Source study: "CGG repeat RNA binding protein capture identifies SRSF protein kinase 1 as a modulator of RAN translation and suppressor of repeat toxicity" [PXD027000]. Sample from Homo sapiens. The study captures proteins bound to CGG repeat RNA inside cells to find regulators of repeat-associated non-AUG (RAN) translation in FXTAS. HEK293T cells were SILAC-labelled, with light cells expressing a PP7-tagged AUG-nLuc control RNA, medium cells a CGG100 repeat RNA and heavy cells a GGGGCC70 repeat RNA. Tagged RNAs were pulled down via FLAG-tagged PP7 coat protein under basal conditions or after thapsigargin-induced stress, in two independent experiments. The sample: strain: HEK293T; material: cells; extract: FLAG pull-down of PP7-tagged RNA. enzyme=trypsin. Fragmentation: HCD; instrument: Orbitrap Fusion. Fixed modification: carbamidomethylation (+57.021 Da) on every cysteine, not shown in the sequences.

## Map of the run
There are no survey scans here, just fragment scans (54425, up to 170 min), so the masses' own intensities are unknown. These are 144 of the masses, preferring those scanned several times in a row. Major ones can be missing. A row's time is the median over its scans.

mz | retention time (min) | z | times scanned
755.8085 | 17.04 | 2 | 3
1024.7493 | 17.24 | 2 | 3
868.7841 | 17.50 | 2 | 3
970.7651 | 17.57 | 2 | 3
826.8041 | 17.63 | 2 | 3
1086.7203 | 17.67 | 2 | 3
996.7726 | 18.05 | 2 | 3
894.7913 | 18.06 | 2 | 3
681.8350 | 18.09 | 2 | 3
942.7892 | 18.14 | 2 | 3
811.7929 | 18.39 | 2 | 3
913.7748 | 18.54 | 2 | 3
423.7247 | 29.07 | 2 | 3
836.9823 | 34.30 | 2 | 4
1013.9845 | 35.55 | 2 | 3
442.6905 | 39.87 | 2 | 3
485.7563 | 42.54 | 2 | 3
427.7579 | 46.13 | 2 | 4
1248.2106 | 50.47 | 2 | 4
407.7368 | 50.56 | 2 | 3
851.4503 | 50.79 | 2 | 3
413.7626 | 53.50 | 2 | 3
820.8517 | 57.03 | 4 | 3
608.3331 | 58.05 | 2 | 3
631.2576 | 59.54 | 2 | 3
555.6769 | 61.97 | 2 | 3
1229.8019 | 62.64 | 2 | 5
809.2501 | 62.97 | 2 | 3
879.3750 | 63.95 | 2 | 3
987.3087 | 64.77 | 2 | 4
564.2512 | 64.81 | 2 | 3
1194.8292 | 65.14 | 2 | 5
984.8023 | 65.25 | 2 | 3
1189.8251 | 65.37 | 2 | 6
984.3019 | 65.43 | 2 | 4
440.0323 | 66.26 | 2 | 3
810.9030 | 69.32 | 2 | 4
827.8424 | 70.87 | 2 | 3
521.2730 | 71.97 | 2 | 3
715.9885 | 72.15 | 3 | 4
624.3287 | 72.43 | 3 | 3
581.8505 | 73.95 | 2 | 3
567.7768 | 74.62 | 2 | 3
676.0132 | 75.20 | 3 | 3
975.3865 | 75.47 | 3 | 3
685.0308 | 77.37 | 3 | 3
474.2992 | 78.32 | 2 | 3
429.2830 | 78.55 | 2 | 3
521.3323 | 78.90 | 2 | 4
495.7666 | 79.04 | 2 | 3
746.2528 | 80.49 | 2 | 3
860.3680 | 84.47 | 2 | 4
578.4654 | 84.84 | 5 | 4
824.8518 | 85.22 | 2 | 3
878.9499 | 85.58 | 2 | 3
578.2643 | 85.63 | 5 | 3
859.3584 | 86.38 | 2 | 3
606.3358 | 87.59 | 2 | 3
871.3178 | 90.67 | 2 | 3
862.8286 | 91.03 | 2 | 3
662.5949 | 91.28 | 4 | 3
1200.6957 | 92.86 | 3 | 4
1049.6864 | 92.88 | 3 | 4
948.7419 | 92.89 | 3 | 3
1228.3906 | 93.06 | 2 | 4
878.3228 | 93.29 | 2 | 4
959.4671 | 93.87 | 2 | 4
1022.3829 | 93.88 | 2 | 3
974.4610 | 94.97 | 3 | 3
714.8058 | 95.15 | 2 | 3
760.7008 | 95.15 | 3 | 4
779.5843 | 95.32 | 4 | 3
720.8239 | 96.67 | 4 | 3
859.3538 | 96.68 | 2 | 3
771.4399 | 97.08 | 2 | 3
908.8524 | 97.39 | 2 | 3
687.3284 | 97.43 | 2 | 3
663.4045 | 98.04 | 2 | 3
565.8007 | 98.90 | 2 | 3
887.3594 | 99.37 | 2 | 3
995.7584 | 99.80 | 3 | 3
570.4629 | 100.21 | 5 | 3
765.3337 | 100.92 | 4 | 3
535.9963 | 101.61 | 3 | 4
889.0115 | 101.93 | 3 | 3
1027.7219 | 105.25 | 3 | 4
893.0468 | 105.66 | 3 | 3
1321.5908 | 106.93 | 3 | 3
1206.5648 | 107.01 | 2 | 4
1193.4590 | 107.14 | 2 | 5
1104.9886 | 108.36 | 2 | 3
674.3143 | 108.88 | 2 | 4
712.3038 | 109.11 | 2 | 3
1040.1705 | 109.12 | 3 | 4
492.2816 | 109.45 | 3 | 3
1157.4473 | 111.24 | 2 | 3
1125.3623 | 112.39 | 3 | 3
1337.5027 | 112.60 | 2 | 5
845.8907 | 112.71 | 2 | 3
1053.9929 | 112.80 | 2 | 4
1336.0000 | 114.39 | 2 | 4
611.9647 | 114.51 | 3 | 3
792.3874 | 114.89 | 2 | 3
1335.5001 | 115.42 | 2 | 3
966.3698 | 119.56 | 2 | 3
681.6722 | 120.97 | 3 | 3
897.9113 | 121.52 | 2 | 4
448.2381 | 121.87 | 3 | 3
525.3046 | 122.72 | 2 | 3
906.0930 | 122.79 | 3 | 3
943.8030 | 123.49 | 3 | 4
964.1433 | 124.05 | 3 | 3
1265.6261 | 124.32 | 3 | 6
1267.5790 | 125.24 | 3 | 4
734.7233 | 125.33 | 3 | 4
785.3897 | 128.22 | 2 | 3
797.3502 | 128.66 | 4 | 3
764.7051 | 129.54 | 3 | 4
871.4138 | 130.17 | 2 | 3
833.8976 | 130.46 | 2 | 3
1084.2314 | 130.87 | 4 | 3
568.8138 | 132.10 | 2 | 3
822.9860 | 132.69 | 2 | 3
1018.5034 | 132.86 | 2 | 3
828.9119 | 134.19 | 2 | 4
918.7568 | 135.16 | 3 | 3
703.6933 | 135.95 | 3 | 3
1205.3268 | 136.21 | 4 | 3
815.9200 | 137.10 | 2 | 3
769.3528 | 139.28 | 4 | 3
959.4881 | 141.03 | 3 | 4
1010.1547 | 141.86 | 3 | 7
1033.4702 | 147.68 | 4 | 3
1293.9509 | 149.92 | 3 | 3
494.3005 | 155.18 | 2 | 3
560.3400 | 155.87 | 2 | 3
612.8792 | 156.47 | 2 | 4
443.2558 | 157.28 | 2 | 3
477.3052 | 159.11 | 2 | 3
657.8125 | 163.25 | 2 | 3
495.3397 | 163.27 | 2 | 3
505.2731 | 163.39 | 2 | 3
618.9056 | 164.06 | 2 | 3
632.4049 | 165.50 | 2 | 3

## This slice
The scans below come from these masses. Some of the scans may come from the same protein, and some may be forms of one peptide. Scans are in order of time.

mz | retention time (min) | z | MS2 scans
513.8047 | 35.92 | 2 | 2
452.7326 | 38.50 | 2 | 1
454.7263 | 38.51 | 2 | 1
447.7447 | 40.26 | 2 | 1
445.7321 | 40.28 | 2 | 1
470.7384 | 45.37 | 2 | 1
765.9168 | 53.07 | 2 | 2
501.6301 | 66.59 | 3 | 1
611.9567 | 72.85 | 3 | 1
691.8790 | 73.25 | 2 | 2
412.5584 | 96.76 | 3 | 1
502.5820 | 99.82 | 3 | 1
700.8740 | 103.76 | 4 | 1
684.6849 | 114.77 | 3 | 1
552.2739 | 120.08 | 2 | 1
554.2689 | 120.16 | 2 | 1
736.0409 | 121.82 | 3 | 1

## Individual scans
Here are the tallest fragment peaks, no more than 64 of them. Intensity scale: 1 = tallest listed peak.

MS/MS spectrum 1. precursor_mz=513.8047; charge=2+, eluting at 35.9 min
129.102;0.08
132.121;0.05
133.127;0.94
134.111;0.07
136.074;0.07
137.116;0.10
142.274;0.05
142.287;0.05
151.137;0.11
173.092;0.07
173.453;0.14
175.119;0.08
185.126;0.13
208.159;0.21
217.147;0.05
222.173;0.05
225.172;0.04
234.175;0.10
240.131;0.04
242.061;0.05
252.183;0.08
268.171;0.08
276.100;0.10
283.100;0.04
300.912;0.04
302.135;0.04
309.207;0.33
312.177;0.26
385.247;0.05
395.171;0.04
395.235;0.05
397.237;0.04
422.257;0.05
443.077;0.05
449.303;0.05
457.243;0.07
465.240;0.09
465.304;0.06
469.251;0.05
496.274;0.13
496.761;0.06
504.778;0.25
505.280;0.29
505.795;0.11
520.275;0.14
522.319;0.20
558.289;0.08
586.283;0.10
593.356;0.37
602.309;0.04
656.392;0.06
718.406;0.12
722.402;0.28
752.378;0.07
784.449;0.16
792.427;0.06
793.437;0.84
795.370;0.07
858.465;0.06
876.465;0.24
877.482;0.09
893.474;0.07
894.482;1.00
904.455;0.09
Proposed peptide: K[+4.0251]TAEAGGVTGK[+4.0251]
Assignment confidence: high
Peak assignments: 133.127: y1-18, 134.111: y1-17, 151.137: y1, 173.092: TA internal, 208.159: y2, 217.147: b2-17, 234.175: b2, 302.135: TAE internal, 309.207: y3, 522.319: y6, 593.356: y7, 602.309: b7-17, 718.406: b8, 722.402: y8, 793.437: y9, 858.465: b10-18, 876.465: b10, 894.482: y10

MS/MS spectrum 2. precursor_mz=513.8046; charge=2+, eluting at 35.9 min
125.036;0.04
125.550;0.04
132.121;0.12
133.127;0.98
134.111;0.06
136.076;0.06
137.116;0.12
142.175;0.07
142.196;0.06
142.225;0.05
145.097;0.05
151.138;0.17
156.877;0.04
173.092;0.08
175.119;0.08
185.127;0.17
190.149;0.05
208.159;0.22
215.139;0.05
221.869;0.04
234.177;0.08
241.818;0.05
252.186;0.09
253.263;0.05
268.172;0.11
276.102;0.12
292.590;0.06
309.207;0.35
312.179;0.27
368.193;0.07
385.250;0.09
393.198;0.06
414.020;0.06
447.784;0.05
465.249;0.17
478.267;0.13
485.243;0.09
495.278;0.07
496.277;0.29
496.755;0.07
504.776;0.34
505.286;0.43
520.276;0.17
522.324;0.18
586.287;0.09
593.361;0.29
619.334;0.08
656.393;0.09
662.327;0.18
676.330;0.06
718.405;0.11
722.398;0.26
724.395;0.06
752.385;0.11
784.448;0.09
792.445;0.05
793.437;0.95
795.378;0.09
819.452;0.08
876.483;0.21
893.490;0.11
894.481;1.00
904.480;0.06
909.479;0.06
The same precursor as scan 1 and at about the same time. Recurring here: scan 1's y1, y2, y3, y6, y7, y8, y9 and y10.
Proposed peptide: K[+4.0251]TAEAGGVTGK[+4.0251]
Assignment confidence: high
Peak assignments: 133.127: y1-18, 134.111: y1-17, 145.097: TA-28 internal, 151.138: y1, 173.092: TA internal, 190.149: y2-18, 208.159: y2, 234.177: b2, 309.207: y3, 505.286: b5, 522.324: y6, 593.361: y7, 619.334: b7, 718.405: b8, 722.398: y8, 793.437: y9, 819.452: b9, 876.483: b10, 894.481: y10

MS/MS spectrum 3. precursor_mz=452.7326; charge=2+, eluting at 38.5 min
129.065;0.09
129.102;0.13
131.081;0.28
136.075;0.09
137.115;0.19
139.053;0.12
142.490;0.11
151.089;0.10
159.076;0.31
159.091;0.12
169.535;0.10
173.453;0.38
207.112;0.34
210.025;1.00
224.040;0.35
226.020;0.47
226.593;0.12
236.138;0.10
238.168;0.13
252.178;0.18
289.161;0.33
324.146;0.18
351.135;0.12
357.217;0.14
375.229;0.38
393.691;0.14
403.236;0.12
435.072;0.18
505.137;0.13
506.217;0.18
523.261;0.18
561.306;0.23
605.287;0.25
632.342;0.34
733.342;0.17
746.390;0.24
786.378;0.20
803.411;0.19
Proposed peptide: TGNAWHSK[+4.0251]
Assignment confidence: high
Peak assignments: 131.081: a2, 159.076: b2, 159.091: imm(W), 238.168: y2, 357.217: y3-18, 375.229: y3, 393.691: y7-17(2+), 561.306: y4, 632.342: y5, 746.390: y6, 786.378: y7-17, 803.411: y7

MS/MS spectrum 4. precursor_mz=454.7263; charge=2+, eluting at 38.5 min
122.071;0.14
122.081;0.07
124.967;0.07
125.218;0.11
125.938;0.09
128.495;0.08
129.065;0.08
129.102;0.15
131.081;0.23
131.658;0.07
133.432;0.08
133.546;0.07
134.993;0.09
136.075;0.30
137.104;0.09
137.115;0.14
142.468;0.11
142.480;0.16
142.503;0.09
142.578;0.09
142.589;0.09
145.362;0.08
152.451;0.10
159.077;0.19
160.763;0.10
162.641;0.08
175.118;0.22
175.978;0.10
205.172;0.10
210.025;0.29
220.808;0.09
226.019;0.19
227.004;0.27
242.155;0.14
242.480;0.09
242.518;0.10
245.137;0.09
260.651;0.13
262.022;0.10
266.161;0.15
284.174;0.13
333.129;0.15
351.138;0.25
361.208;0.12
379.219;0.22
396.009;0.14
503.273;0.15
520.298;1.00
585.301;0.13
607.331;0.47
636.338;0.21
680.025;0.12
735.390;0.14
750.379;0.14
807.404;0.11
Relative to scan 3, the neutral mass is about 3.99 Da heavier. Recurring here: that scan's b2. Shifted by that mass: scan 3's y2 to 242.155, y3 to 379.219, y5 to 636.338, y6 to 750.379, y7 to 807.404.
Proposed peptide: TGNAWHSK[+8.0142]
Assignment confidence: high
Peak assignments: 131.081: a2, 137.115: y1-18, 159.077: b2, 242.155: y2, 361.208: y3-18, 379.219: y3, 636.338: y5, 750.379: y6, 807.404: y7

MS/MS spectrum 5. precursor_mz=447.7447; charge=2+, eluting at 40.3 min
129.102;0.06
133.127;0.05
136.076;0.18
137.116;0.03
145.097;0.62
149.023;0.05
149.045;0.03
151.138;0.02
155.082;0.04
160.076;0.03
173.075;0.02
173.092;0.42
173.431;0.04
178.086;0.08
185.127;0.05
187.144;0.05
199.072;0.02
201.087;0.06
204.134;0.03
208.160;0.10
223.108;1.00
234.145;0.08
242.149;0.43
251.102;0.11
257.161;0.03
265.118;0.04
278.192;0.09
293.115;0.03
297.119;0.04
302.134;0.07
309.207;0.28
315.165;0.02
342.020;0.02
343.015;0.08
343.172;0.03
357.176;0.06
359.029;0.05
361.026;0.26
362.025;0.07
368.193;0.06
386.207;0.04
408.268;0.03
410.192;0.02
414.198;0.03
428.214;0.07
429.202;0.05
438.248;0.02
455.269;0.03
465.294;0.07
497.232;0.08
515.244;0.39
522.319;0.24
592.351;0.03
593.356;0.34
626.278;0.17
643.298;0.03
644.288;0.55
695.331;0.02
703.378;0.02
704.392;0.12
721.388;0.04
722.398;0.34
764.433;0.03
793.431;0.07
Against scan 2, this peptide measures about 132.12 Da lighter. The peaks in common include scan 2's y1, y2, y3, y6, y7, y8 and y9.
Proposed peptide: TAEAGGVTGK[+4.0251]
Assignment confidence: high
Peak assignments: 133.127: y1-18, 145.097: a2, 151.138: y1, 155.082: b2-18, 173.092: b2, 208.160: y2, 302.134: b3, 309.207: y3, 315.165: GGVT internal, 465.294: y5, 522.319: y6, 593.356: y7, 704.392: y8-18, 722.398: y8, 793.431: y9

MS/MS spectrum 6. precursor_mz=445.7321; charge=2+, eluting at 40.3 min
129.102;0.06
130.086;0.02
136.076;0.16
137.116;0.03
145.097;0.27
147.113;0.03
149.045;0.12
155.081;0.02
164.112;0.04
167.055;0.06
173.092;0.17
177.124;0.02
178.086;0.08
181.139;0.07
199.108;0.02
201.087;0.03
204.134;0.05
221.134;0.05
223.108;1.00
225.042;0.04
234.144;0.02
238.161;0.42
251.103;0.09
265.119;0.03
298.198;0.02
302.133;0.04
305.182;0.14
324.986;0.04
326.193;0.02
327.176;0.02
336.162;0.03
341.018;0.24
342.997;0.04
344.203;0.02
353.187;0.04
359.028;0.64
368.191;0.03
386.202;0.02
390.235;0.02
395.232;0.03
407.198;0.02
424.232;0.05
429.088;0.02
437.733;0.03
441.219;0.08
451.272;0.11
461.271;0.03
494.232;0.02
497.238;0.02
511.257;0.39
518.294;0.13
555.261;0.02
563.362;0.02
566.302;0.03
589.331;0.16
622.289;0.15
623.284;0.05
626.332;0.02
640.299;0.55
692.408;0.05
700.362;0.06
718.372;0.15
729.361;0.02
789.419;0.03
Compared with scan 5, the neutral mass is about 4.03 Da lighter. Recurring here: scan 5's b2 and b3. Shifted by that mass: scan 5's y1 to 147.113, y2 to 204.134, y3 to 305.182, y5 to 461.271, y6 to 518.294.
Proposed peptide: TAEAGGVTGK
Assignment confidence: high
Peak assignments: 129.102: y1-18, 130.086: y1-17, 145.097: a2, 147.113: y1, 155.081: b2-18, 173.092: b2, 204.134: y2, 302.133: b3, 305.182: y3, 386.202: y9-18(2+), 461.271: y5, 518.294: y6, 589.331: y7, 700.362: y8-18, 718.372: y8

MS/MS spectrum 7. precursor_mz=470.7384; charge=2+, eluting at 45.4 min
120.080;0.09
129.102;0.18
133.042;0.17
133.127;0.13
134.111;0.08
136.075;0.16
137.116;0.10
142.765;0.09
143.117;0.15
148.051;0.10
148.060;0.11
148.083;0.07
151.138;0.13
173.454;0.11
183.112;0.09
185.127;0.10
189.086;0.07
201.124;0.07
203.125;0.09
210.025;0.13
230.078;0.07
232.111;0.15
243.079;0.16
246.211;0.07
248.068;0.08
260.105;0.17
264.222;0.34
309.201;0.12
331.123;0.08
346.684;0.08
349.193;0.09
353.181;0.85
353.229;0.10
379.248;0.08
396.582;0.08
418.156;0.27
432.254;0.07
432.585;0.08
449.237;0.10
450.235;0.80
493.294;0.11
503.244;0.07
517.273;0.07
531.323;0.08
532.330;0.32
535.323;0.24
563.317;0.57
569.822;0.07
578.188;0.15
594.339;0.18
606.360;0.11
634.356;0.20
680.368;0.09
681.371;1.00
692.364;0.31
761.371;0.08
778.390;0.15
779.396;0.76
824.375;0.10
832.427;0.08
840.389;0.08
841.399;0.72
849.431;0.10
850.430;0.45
Proposed peptide: VCSTNDLK[+4.0251]
Assignment confidence: high
Peak assignments: 133.042: imm(C(cam)), 133.127: y1-18, 134.111: y1-17, 151.138: y1, 232.111: a2, 246.211: y2-18, 260.105: b2, 264.222: y2, 331.123: TND internal, 379.248: y3, 418.156: STND internal, 493.294: y4, 594.339: y5, 681.371: y6, 824.375: y7-17, 841.399: y7

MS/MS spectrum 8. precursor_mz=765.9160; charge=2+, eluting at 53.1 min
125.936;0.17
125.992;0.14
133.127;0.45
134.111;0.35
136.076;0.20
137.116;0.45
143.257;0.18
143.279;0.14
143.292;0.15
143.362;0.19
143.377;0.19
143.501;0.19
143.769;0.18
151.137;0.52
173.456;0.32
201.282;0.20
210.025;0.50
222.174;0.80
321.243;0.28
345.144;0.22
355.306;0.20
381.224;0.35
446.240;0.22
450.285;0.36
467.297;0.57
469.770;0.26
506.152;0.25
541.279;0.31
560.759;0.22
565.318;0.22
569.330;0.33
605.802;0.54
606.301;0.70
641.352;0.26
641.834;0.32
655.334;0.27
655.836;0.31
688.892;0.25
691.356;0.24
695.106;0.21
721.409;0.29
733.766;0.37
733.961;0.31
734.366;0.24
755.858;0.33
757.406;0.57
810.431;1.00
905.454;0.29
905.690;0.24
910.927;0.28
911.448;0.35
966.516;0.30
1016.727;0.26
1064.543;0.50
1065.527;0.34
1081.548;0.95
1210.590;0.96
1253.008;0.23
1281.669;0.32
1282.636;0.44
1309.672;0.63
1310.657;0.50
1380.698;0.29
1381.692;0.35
Proposed peptide: R[+6.0201]K[+4.0251]GDEVDGVDEVAK[+4.0251]
Assignment confidence: high
Peak assignments: 133.127: y1-18, 134.111: y1-17, 151.137: y1, 222.174: y2, 321.243: y3, 450.285: y4, 467.297: b4, 541.279: b10(2+), 565.318: y5, 605.802: b11(2+), 606.301: b11(2+) iso1, 655.334: b12(2+), 655.836: b12(2+) iso1, 721.409: y7, 757.406: p-17(2+), 810.431: b7, 966.516: b9, 1064.543: y10, 1081.548: b10, 1210.590: b11, 1281.669: a12, 1309.672: b12, 1380.698: b13, 1381.692: b13 iso1

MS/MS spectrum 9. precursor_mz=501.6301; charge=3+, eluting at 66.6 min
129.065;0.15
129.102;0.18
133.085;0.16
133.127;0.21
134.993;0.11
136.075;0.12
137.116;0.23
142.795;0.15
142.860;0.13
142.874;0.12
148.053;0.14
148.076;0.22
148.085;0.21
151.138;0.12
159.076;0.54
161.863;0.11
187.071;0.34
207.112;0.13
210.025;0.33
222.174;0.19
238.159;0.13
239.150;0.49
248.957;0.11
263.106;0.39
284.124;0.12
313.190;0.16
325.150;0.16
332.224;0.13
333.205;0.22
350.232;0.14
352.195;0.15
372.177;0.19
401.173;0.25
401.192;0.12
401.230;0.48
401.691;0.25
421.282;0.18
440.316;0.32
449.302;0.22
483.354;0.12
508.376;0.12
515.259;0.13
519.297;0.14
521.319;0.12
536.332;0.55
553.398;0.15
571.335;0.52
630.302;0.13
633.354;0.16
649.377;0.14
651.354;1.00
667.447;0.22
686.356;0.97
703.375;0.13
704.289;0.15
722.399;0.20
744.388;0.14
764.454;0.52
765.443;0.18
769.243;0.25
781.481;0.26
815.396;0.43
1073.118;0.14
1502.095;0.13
Proposed peptide: K[+4.0251]PPLLNNADSVQAK[+4.0251]
Assignment confidence: high
Peak assignments: 133.127: y1-18, 151.138: y1, 222.174: y2, 332.224: y3-18, 333.205: y3-17, 350.232: y3, 421.282: PPLL internal, 440.316: b4, 449.302: y4, 536.332: y5, 553.398: b5, 633.354: y6-18, 651.354: y6, 667.447: b6, 722.399: y7, 764.454: b7-17, 781.481: b7

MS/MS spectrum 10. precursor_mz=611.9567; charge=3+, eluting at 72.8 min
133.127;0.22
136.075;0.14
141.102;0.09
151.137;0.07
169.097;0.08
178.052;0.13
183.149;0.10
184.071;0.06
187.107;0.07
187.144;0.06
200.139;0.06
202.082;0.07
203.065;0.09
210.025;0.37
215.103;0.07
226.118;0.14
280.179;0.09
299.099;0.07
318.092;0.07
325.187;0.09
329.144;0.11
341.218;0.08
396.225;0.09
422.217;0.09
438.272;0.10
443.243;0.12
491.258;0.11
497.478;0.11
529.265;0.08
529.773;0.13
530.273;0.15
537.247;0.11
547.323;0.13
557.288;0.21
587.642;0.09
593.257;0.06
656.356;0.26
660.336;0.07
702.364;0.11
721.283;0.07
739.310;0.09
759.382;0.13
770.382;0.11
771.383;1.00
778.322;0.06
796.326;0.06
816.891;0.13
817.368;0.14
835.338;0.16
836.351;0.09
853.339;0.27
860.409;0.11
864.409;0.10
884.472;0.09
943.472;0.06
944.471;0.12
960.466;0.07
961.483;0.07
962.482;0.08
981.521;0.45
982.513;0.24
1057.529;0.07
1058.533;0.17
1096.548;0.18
Proposed peptide: GGSDDSSK[+4.0251]DPIDVNYEK[+4.0251]
Assignment confidence: high
Peak assignments: 133.127: y1-18, 136.075: imm(Y), 151.137: y1, 184.071: b3-18, 187.107: DV-28 internal, 202.082: b3, 203.065: SD internal, 215.103: DV internal, 280.179: y2, 299.099: b4-18, 318.092: SDD internal, 329.144: DVN internal, 422.217: DSSK[+4.0251] internal, 443.243: y3, 491.258: y8(2+), 557.288: y4, 656.356: y5, 721.283: b8-17, 759.382: y13(2+), 771.383: y6, 816.891: y14(2+), 835.338: b9-18, 853.339: b9, 860.409: y15(2+), 884.472: y7, 981.521: y8, 1096.548: y9

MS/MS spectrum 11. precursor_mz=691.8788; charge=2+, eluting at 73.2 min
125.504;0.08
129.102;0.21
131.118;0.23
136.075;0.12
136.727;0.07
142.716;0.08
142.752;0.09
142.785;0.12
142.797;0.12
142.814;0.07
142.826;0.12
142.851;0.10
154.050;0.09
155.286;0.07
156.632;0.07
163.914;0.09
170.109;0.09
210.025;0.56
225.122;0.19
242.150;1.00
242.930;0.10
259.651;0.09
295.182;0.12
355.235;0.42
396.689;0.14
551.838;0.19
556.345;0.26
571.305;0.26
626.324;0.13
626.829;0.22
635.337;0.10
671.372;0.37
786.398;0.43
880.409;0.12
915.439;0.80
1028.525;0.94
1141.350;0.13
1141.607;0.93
Proposed peptide: LQLLEDDK[+4.0251]ENR[+6.0201]
Assignment confidence: high
Peak assignments: 225.122: b2-17, 242.150: b2, 295.182: y2, 355.235: b3, 556.345: y4, 571.305: y9(2+), 626.829: y10-17(2+), 635.337: y10(2+), 671.372: y5, 786.398: y6, 915.439: y7, 1028.525: y8, 1141.607: y9

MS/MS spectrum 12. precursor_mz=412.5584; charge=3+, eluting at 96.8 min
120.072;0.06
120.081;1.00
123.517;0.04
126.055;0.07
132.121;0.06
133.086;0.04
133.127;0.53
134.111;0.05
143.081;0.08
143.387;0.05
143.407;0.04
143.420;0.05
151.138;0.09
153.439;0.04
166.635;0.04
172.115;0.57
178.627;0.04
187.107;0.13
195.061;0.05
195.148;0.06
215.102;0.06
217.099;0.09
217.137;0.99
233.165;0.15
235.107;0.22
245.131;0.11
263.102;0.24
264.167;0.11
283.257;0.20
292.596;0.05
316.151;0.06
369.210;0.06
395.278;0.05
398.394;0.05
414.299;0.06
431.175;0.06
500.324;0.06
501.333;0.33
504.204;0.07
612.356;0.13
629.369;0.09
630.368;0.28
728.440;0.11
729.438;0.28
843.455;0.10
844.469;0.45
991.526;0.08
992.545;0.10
Proposed peptide: MIFDVESMK[+4.0251]K[+4.0251]
Assignment confidence: high
Peak assignments: 120.081: imm(F), 133.127: y1-18, 134.111: y1-17, 151.138: y1, 187.107: DV-28 internal, 215.102: DV internal, 217.137: a2, 235.107: FD-28 internal, 245.131: b2, 263.102: FD internal, 264.167: MK[+4.0251] internal, 283.257: y2, 316.151: VES internal, 414.299: y3, 431.175: DVES internal, 501.333: y4, 612.356: y5-18, 630.368: y5, 729.438: y6, 844.469: y7, 991.526: y8

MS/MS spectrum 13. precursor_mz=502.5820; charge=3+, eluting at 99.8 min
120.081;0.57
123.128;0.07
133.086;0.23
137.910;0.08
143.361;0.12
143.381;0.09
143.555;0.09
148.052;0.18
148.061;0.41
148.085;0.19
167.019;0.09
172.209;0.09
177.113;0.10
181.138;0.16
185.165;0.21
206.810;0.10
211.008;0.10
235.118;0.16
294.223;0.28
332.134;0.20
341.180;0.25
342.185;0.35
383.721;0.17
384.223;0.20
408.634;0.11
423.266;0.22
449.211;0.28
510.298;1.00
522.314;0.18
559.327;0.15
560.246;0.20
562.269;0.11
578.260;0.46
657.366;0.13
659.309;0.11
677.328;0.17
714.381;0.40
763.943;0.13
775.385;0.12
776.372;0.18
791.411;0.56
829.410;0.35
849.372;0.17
Proposed peptide: HPDVEVDGFSELR[+6.0201]
Assignment confidence: high
Peak assignments: 120.081: imm(F), 181.138: y1, 235.118: b2, 294.223: y2, 332.134: b3-18, 423.266: y3, 449.211: b4, 510.298: y4, 560.246: b5-18, 578.260: b5, 657.366: y5, 659.309: b6-18, 677.328: b6, 714.381: y6, 829.410: y7, 849.372: b8

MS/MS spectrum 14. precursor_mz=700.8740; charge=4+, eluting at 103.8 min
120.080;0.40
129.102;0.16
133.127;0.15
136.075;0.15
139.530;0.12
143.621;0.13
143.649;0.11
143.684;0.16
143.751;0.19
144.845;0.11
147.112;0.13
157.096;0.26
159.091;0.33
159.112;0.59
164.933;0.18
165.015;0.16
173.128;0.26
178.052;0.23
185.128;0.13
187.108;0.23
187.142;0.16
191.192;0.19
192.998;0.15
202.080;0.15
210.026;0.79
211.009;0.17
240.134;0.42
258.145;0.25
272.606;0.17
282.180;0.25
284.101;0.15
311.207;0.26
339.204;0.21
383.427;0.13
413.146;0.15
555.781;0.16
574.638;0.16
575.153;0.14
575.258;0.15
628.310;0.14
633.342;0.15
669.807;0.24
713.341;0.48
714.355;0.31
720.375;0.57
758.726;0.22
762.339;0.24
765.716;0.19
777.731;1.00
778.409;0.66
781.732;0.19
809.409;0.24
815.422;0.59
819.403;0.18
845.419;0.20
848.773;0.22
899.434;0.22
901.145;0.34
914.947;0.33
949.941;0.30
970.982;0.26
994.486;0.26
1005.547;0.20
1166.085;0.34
Proposed peptide: VGTVIGSNK[+4.0251]LEQMPSK[+4.0251]EDAIEHFMK[+4.0251]
Assignment confidence: fairly high
Peak assignments: 120.080: imm(F), 129.102: a2, 133.127: y1-18, 157.096: b2, 240.134: b3-18, 258.145: b3, 282.180: y2, 339.204: b4-18, 720.375: y12(2+), 758.726: y19(3+), 777.731: y20(3+), 815.422: y21(3+), 901.145: y24(3+), 970.982: y16(2+), 994.486: y8, 1166.085: y20(2+)

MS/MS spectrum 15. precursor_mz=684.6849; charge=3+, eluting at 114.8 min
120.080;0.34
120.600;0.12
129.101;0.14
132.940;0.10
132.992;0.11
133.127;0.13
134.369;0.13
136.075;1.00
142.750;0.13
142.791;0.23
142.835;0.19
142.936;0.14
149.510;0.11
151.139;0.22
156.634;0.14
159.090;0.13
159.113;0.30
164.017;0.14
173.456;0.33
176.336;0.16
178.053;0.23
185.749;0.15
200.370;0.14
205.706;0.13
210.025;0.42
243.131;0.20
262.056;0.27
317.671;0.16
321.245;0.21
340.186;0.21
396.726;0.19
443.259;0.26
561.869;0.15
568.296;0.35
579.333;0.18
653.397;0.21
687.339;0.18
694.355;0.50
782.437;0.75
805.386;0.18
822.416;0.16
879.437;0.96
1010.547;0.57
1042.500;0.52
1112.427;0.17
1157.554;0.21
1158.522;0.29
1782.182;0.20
Proposed peptide: K[+4.0251]FYPLEIDYGQDEEAVK[+4.0251]
Assignment confidence: high
Peak assignments: 120.080: imm(F), 133.127: y1-18, 136.075: imm(Y), 151.139: y1, 321.245: y3, 340.186: PLE internal, 443.259: b3, 568.296: PLEID internal, 579.333: y5, 653.397: b5, 694.355: y6, 782.437: b6, 822.416: y7, 879.437: y8, 1010.547: b8, 1042.500: y9

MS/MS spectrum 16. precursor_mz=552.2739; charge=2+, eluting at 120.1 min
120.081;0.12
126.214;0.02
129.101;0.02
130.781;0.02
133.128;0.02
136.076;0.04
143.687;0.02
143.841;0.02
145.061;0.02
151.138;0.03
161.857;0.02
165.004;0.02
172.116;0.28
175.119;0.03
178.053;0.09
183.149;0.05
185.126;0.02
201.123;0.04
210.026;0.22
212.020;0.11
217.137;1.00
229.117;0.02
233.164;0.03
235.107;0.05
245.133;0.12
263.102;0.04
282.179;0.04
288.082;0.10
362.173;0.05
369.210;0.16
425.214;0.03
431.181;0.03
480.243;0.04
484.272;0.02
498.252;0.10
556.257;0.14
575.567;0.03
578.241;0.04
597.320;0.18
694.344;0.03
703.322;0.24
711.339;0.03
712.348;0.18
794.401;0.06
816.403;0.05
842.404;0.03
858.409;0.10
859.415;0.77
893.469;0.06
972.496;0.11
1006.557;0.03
Compared with scan 12, the neutral mass is about 132.12 Da lighter. Shared peaks include that scan's b2 and y1. Moved by the same mass: scan 12's y3 to 282.179 (y2 here), y4 to 369.210 (y3 here), y5 to 498.252 (y4 here), y6 to 597.320 (y5 here), y7 to 712.348 (y6 here).
Proposed peptide: MIFDVESMK[+4.0251]
Assignment confidence: high
Peak assignments: 120.081: imm(F), 133.128: y1-18, 151.138: y1, 201.123: VE-28 internal, 217.137: a2, 229.117: VE internal, 235.107: FD-28 internal, 245.133: b2, 263.102: FD internal, 282.179: y2, 362.173: FDV internal, 369.210: y3, 480.243: y4-18, 498.252: y4, 597.320: y5, 712.348: y6, 859.415: y7, 972.496: y8

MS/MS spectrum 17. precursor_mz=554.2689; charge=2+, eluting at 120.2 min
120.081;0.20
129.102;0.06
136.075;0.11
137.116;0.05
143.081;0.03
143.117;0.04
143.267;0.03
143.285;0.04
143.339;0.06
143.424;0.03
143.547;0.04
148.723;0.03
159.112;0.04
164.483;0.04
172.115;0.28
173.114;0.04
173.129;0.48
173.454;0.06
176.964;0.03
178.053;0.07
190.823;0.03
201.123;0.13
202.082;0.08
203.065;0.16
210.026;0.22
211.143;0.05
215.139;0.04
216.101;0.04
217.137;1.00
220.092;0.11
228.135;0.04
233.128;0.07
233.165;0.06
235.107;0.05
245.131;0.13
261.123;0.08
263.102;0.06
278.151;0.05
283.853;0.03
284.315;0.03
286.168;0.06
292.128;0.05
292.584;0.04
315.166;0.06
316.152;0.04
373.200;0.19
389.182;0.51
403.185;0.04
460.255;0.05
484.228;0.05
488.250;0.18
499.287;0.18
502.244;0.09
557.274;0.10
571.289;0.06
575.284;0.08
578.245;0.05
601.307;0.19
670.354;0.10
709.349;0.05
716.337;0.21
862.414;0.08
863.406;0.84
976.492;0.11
Compared with scan 16, the neutral mass is about 3.99 Da heavier. Recurring here: that scan's b2. Shifted by that mass: scan 16's y2 to 286.168, y3 to 373.200, y4 to 502.244, y5 to 601.307, y6 to 716.337.
Proposed peptide: MIFDVESMK[+8.0142]
Assignment confidence: high
Peak assignments: 120.081: imm(F), 137.116: y1-18, 217.137: a2, 235.107: FD-28 internal, 245.131: b2, 263.102: FD internal, 286.168: y2, 316.152: VES internal, 373.200: y3, 484.228: y4-18, 502.244: y4, 601.307: y5, 716.337: y6, 863.406: y7, 976.492: y8

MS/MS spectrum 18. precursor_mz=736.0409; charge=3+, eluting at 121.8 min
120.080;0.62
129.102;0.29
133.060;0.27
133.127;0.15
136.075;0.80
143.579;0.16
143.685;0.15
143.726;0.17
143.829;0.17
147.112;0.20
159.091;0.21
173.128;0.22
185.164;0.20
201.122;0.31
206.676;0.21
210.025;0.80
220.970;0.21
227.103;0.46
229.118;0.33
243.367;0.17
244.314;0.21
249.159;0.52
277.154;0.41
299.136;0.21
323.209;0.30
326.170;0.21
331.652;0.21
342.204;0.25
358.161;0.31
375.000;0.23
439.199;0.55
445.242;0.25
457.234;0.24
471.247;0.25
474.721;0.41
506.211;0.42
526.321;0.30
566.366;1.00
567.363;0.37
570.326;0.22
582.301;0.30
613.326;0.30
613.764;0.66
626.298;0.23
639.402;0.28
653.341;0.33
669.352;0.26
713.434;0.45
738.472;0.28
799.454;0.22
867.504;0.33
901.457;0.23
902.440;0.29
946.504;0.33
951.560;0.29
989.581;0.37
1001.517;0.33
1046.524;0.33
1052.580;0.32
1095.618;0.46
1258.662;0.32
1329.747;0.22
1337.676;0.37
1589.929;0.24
Proposed peptide: NTHATTHNAYDLEVIDIFK[+4.0251]
Assignment confidence: high
Peak assignments: 120.080: imm(F), 133.127: y1-18, 136.075: imm(Y), 342.204: LEV internal, 358.161: DLE internal, 439.199: b8(2+), 474.721: b9(2+), 526.321: y4, 613.764: b11(2+), 626.298: b6, 639.402: y5, 738.472: y6, 867.504: y7, 1046.524: y18(2+), 1095.618: y9, 1258.662: y10, 1329.747: y11

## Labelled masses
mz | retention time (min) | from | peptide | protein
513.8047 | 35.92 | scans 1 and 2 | K[+4.0251]TAEAGGVTGK[+4.0251] | PARP1
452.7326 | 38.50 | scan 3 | TGNAWHSK[+4.0251] | PARP1
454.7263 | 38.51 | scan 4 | TGNAWHSK[+8.0142] | PARP1
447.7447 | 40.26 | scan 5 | TAEAGGVTGK[+4.0251] | PARP1
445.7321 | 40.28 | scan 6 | TAEAGGVTGK | PARP1
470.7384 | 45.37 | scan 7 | VCSTNDLK[+4.0251] | PARP1
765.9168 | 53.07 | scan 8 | R[+6.0201]K[+4.0251]GDEVDGVDEVAK[+4.0251] | PARP1
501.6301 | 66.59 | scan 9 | K[+4.0251]PPLLNNADSVQAK[+4.0251] | PARP1
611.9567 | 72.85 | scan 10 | GGSDDSSK[+4.0251]DPIDVNYEK[+4.0251] | PARP1
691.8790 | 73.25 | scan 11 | LQLLEDDK[+4.0251]ENR[+6.0201] | PARP1
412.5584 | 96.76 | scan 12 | MIFDVESMK[+4.0251]K[+4.0251] | PARP1
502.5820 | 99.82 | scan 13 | HPDVEVDGFSELR[+6.0201] | PARP1
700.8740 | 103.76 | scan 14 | VGTVIGSNK[+4.0251]LEQMPSK[+4.0251]EDAIEHFMK[+4.0251] | PARP1
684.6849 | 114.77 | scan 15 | K[+4.0251]FYPLEIDYGQDEEAVK[+4.0251] | PARP1
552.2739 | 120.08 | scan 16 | MIFDVESMK[+4.0251] | PARP1
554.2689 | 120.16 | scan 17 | MIFDVESMK[+8.0142] | PARP1
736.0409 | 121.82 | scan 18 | NTHATTHNAYDLEVIDIFK[+4.0251] | PARP1

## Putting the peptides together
- Scans 1, 2, 3, 4, 5, 6, 7, 8, 9, 10, 11, 12, 13, 14, 15, 16, 17 and 18: 14 peptides of Poly [ADP-ribose] polymerase 1 (PARP1, P09874). These scans cover residues 66-78, 87-97, 208-221, 255-262, 572-582, 592-616, 622-629, 637-653, 675-684, 748-761, 780-796 and 820-838 of its 1014 residues.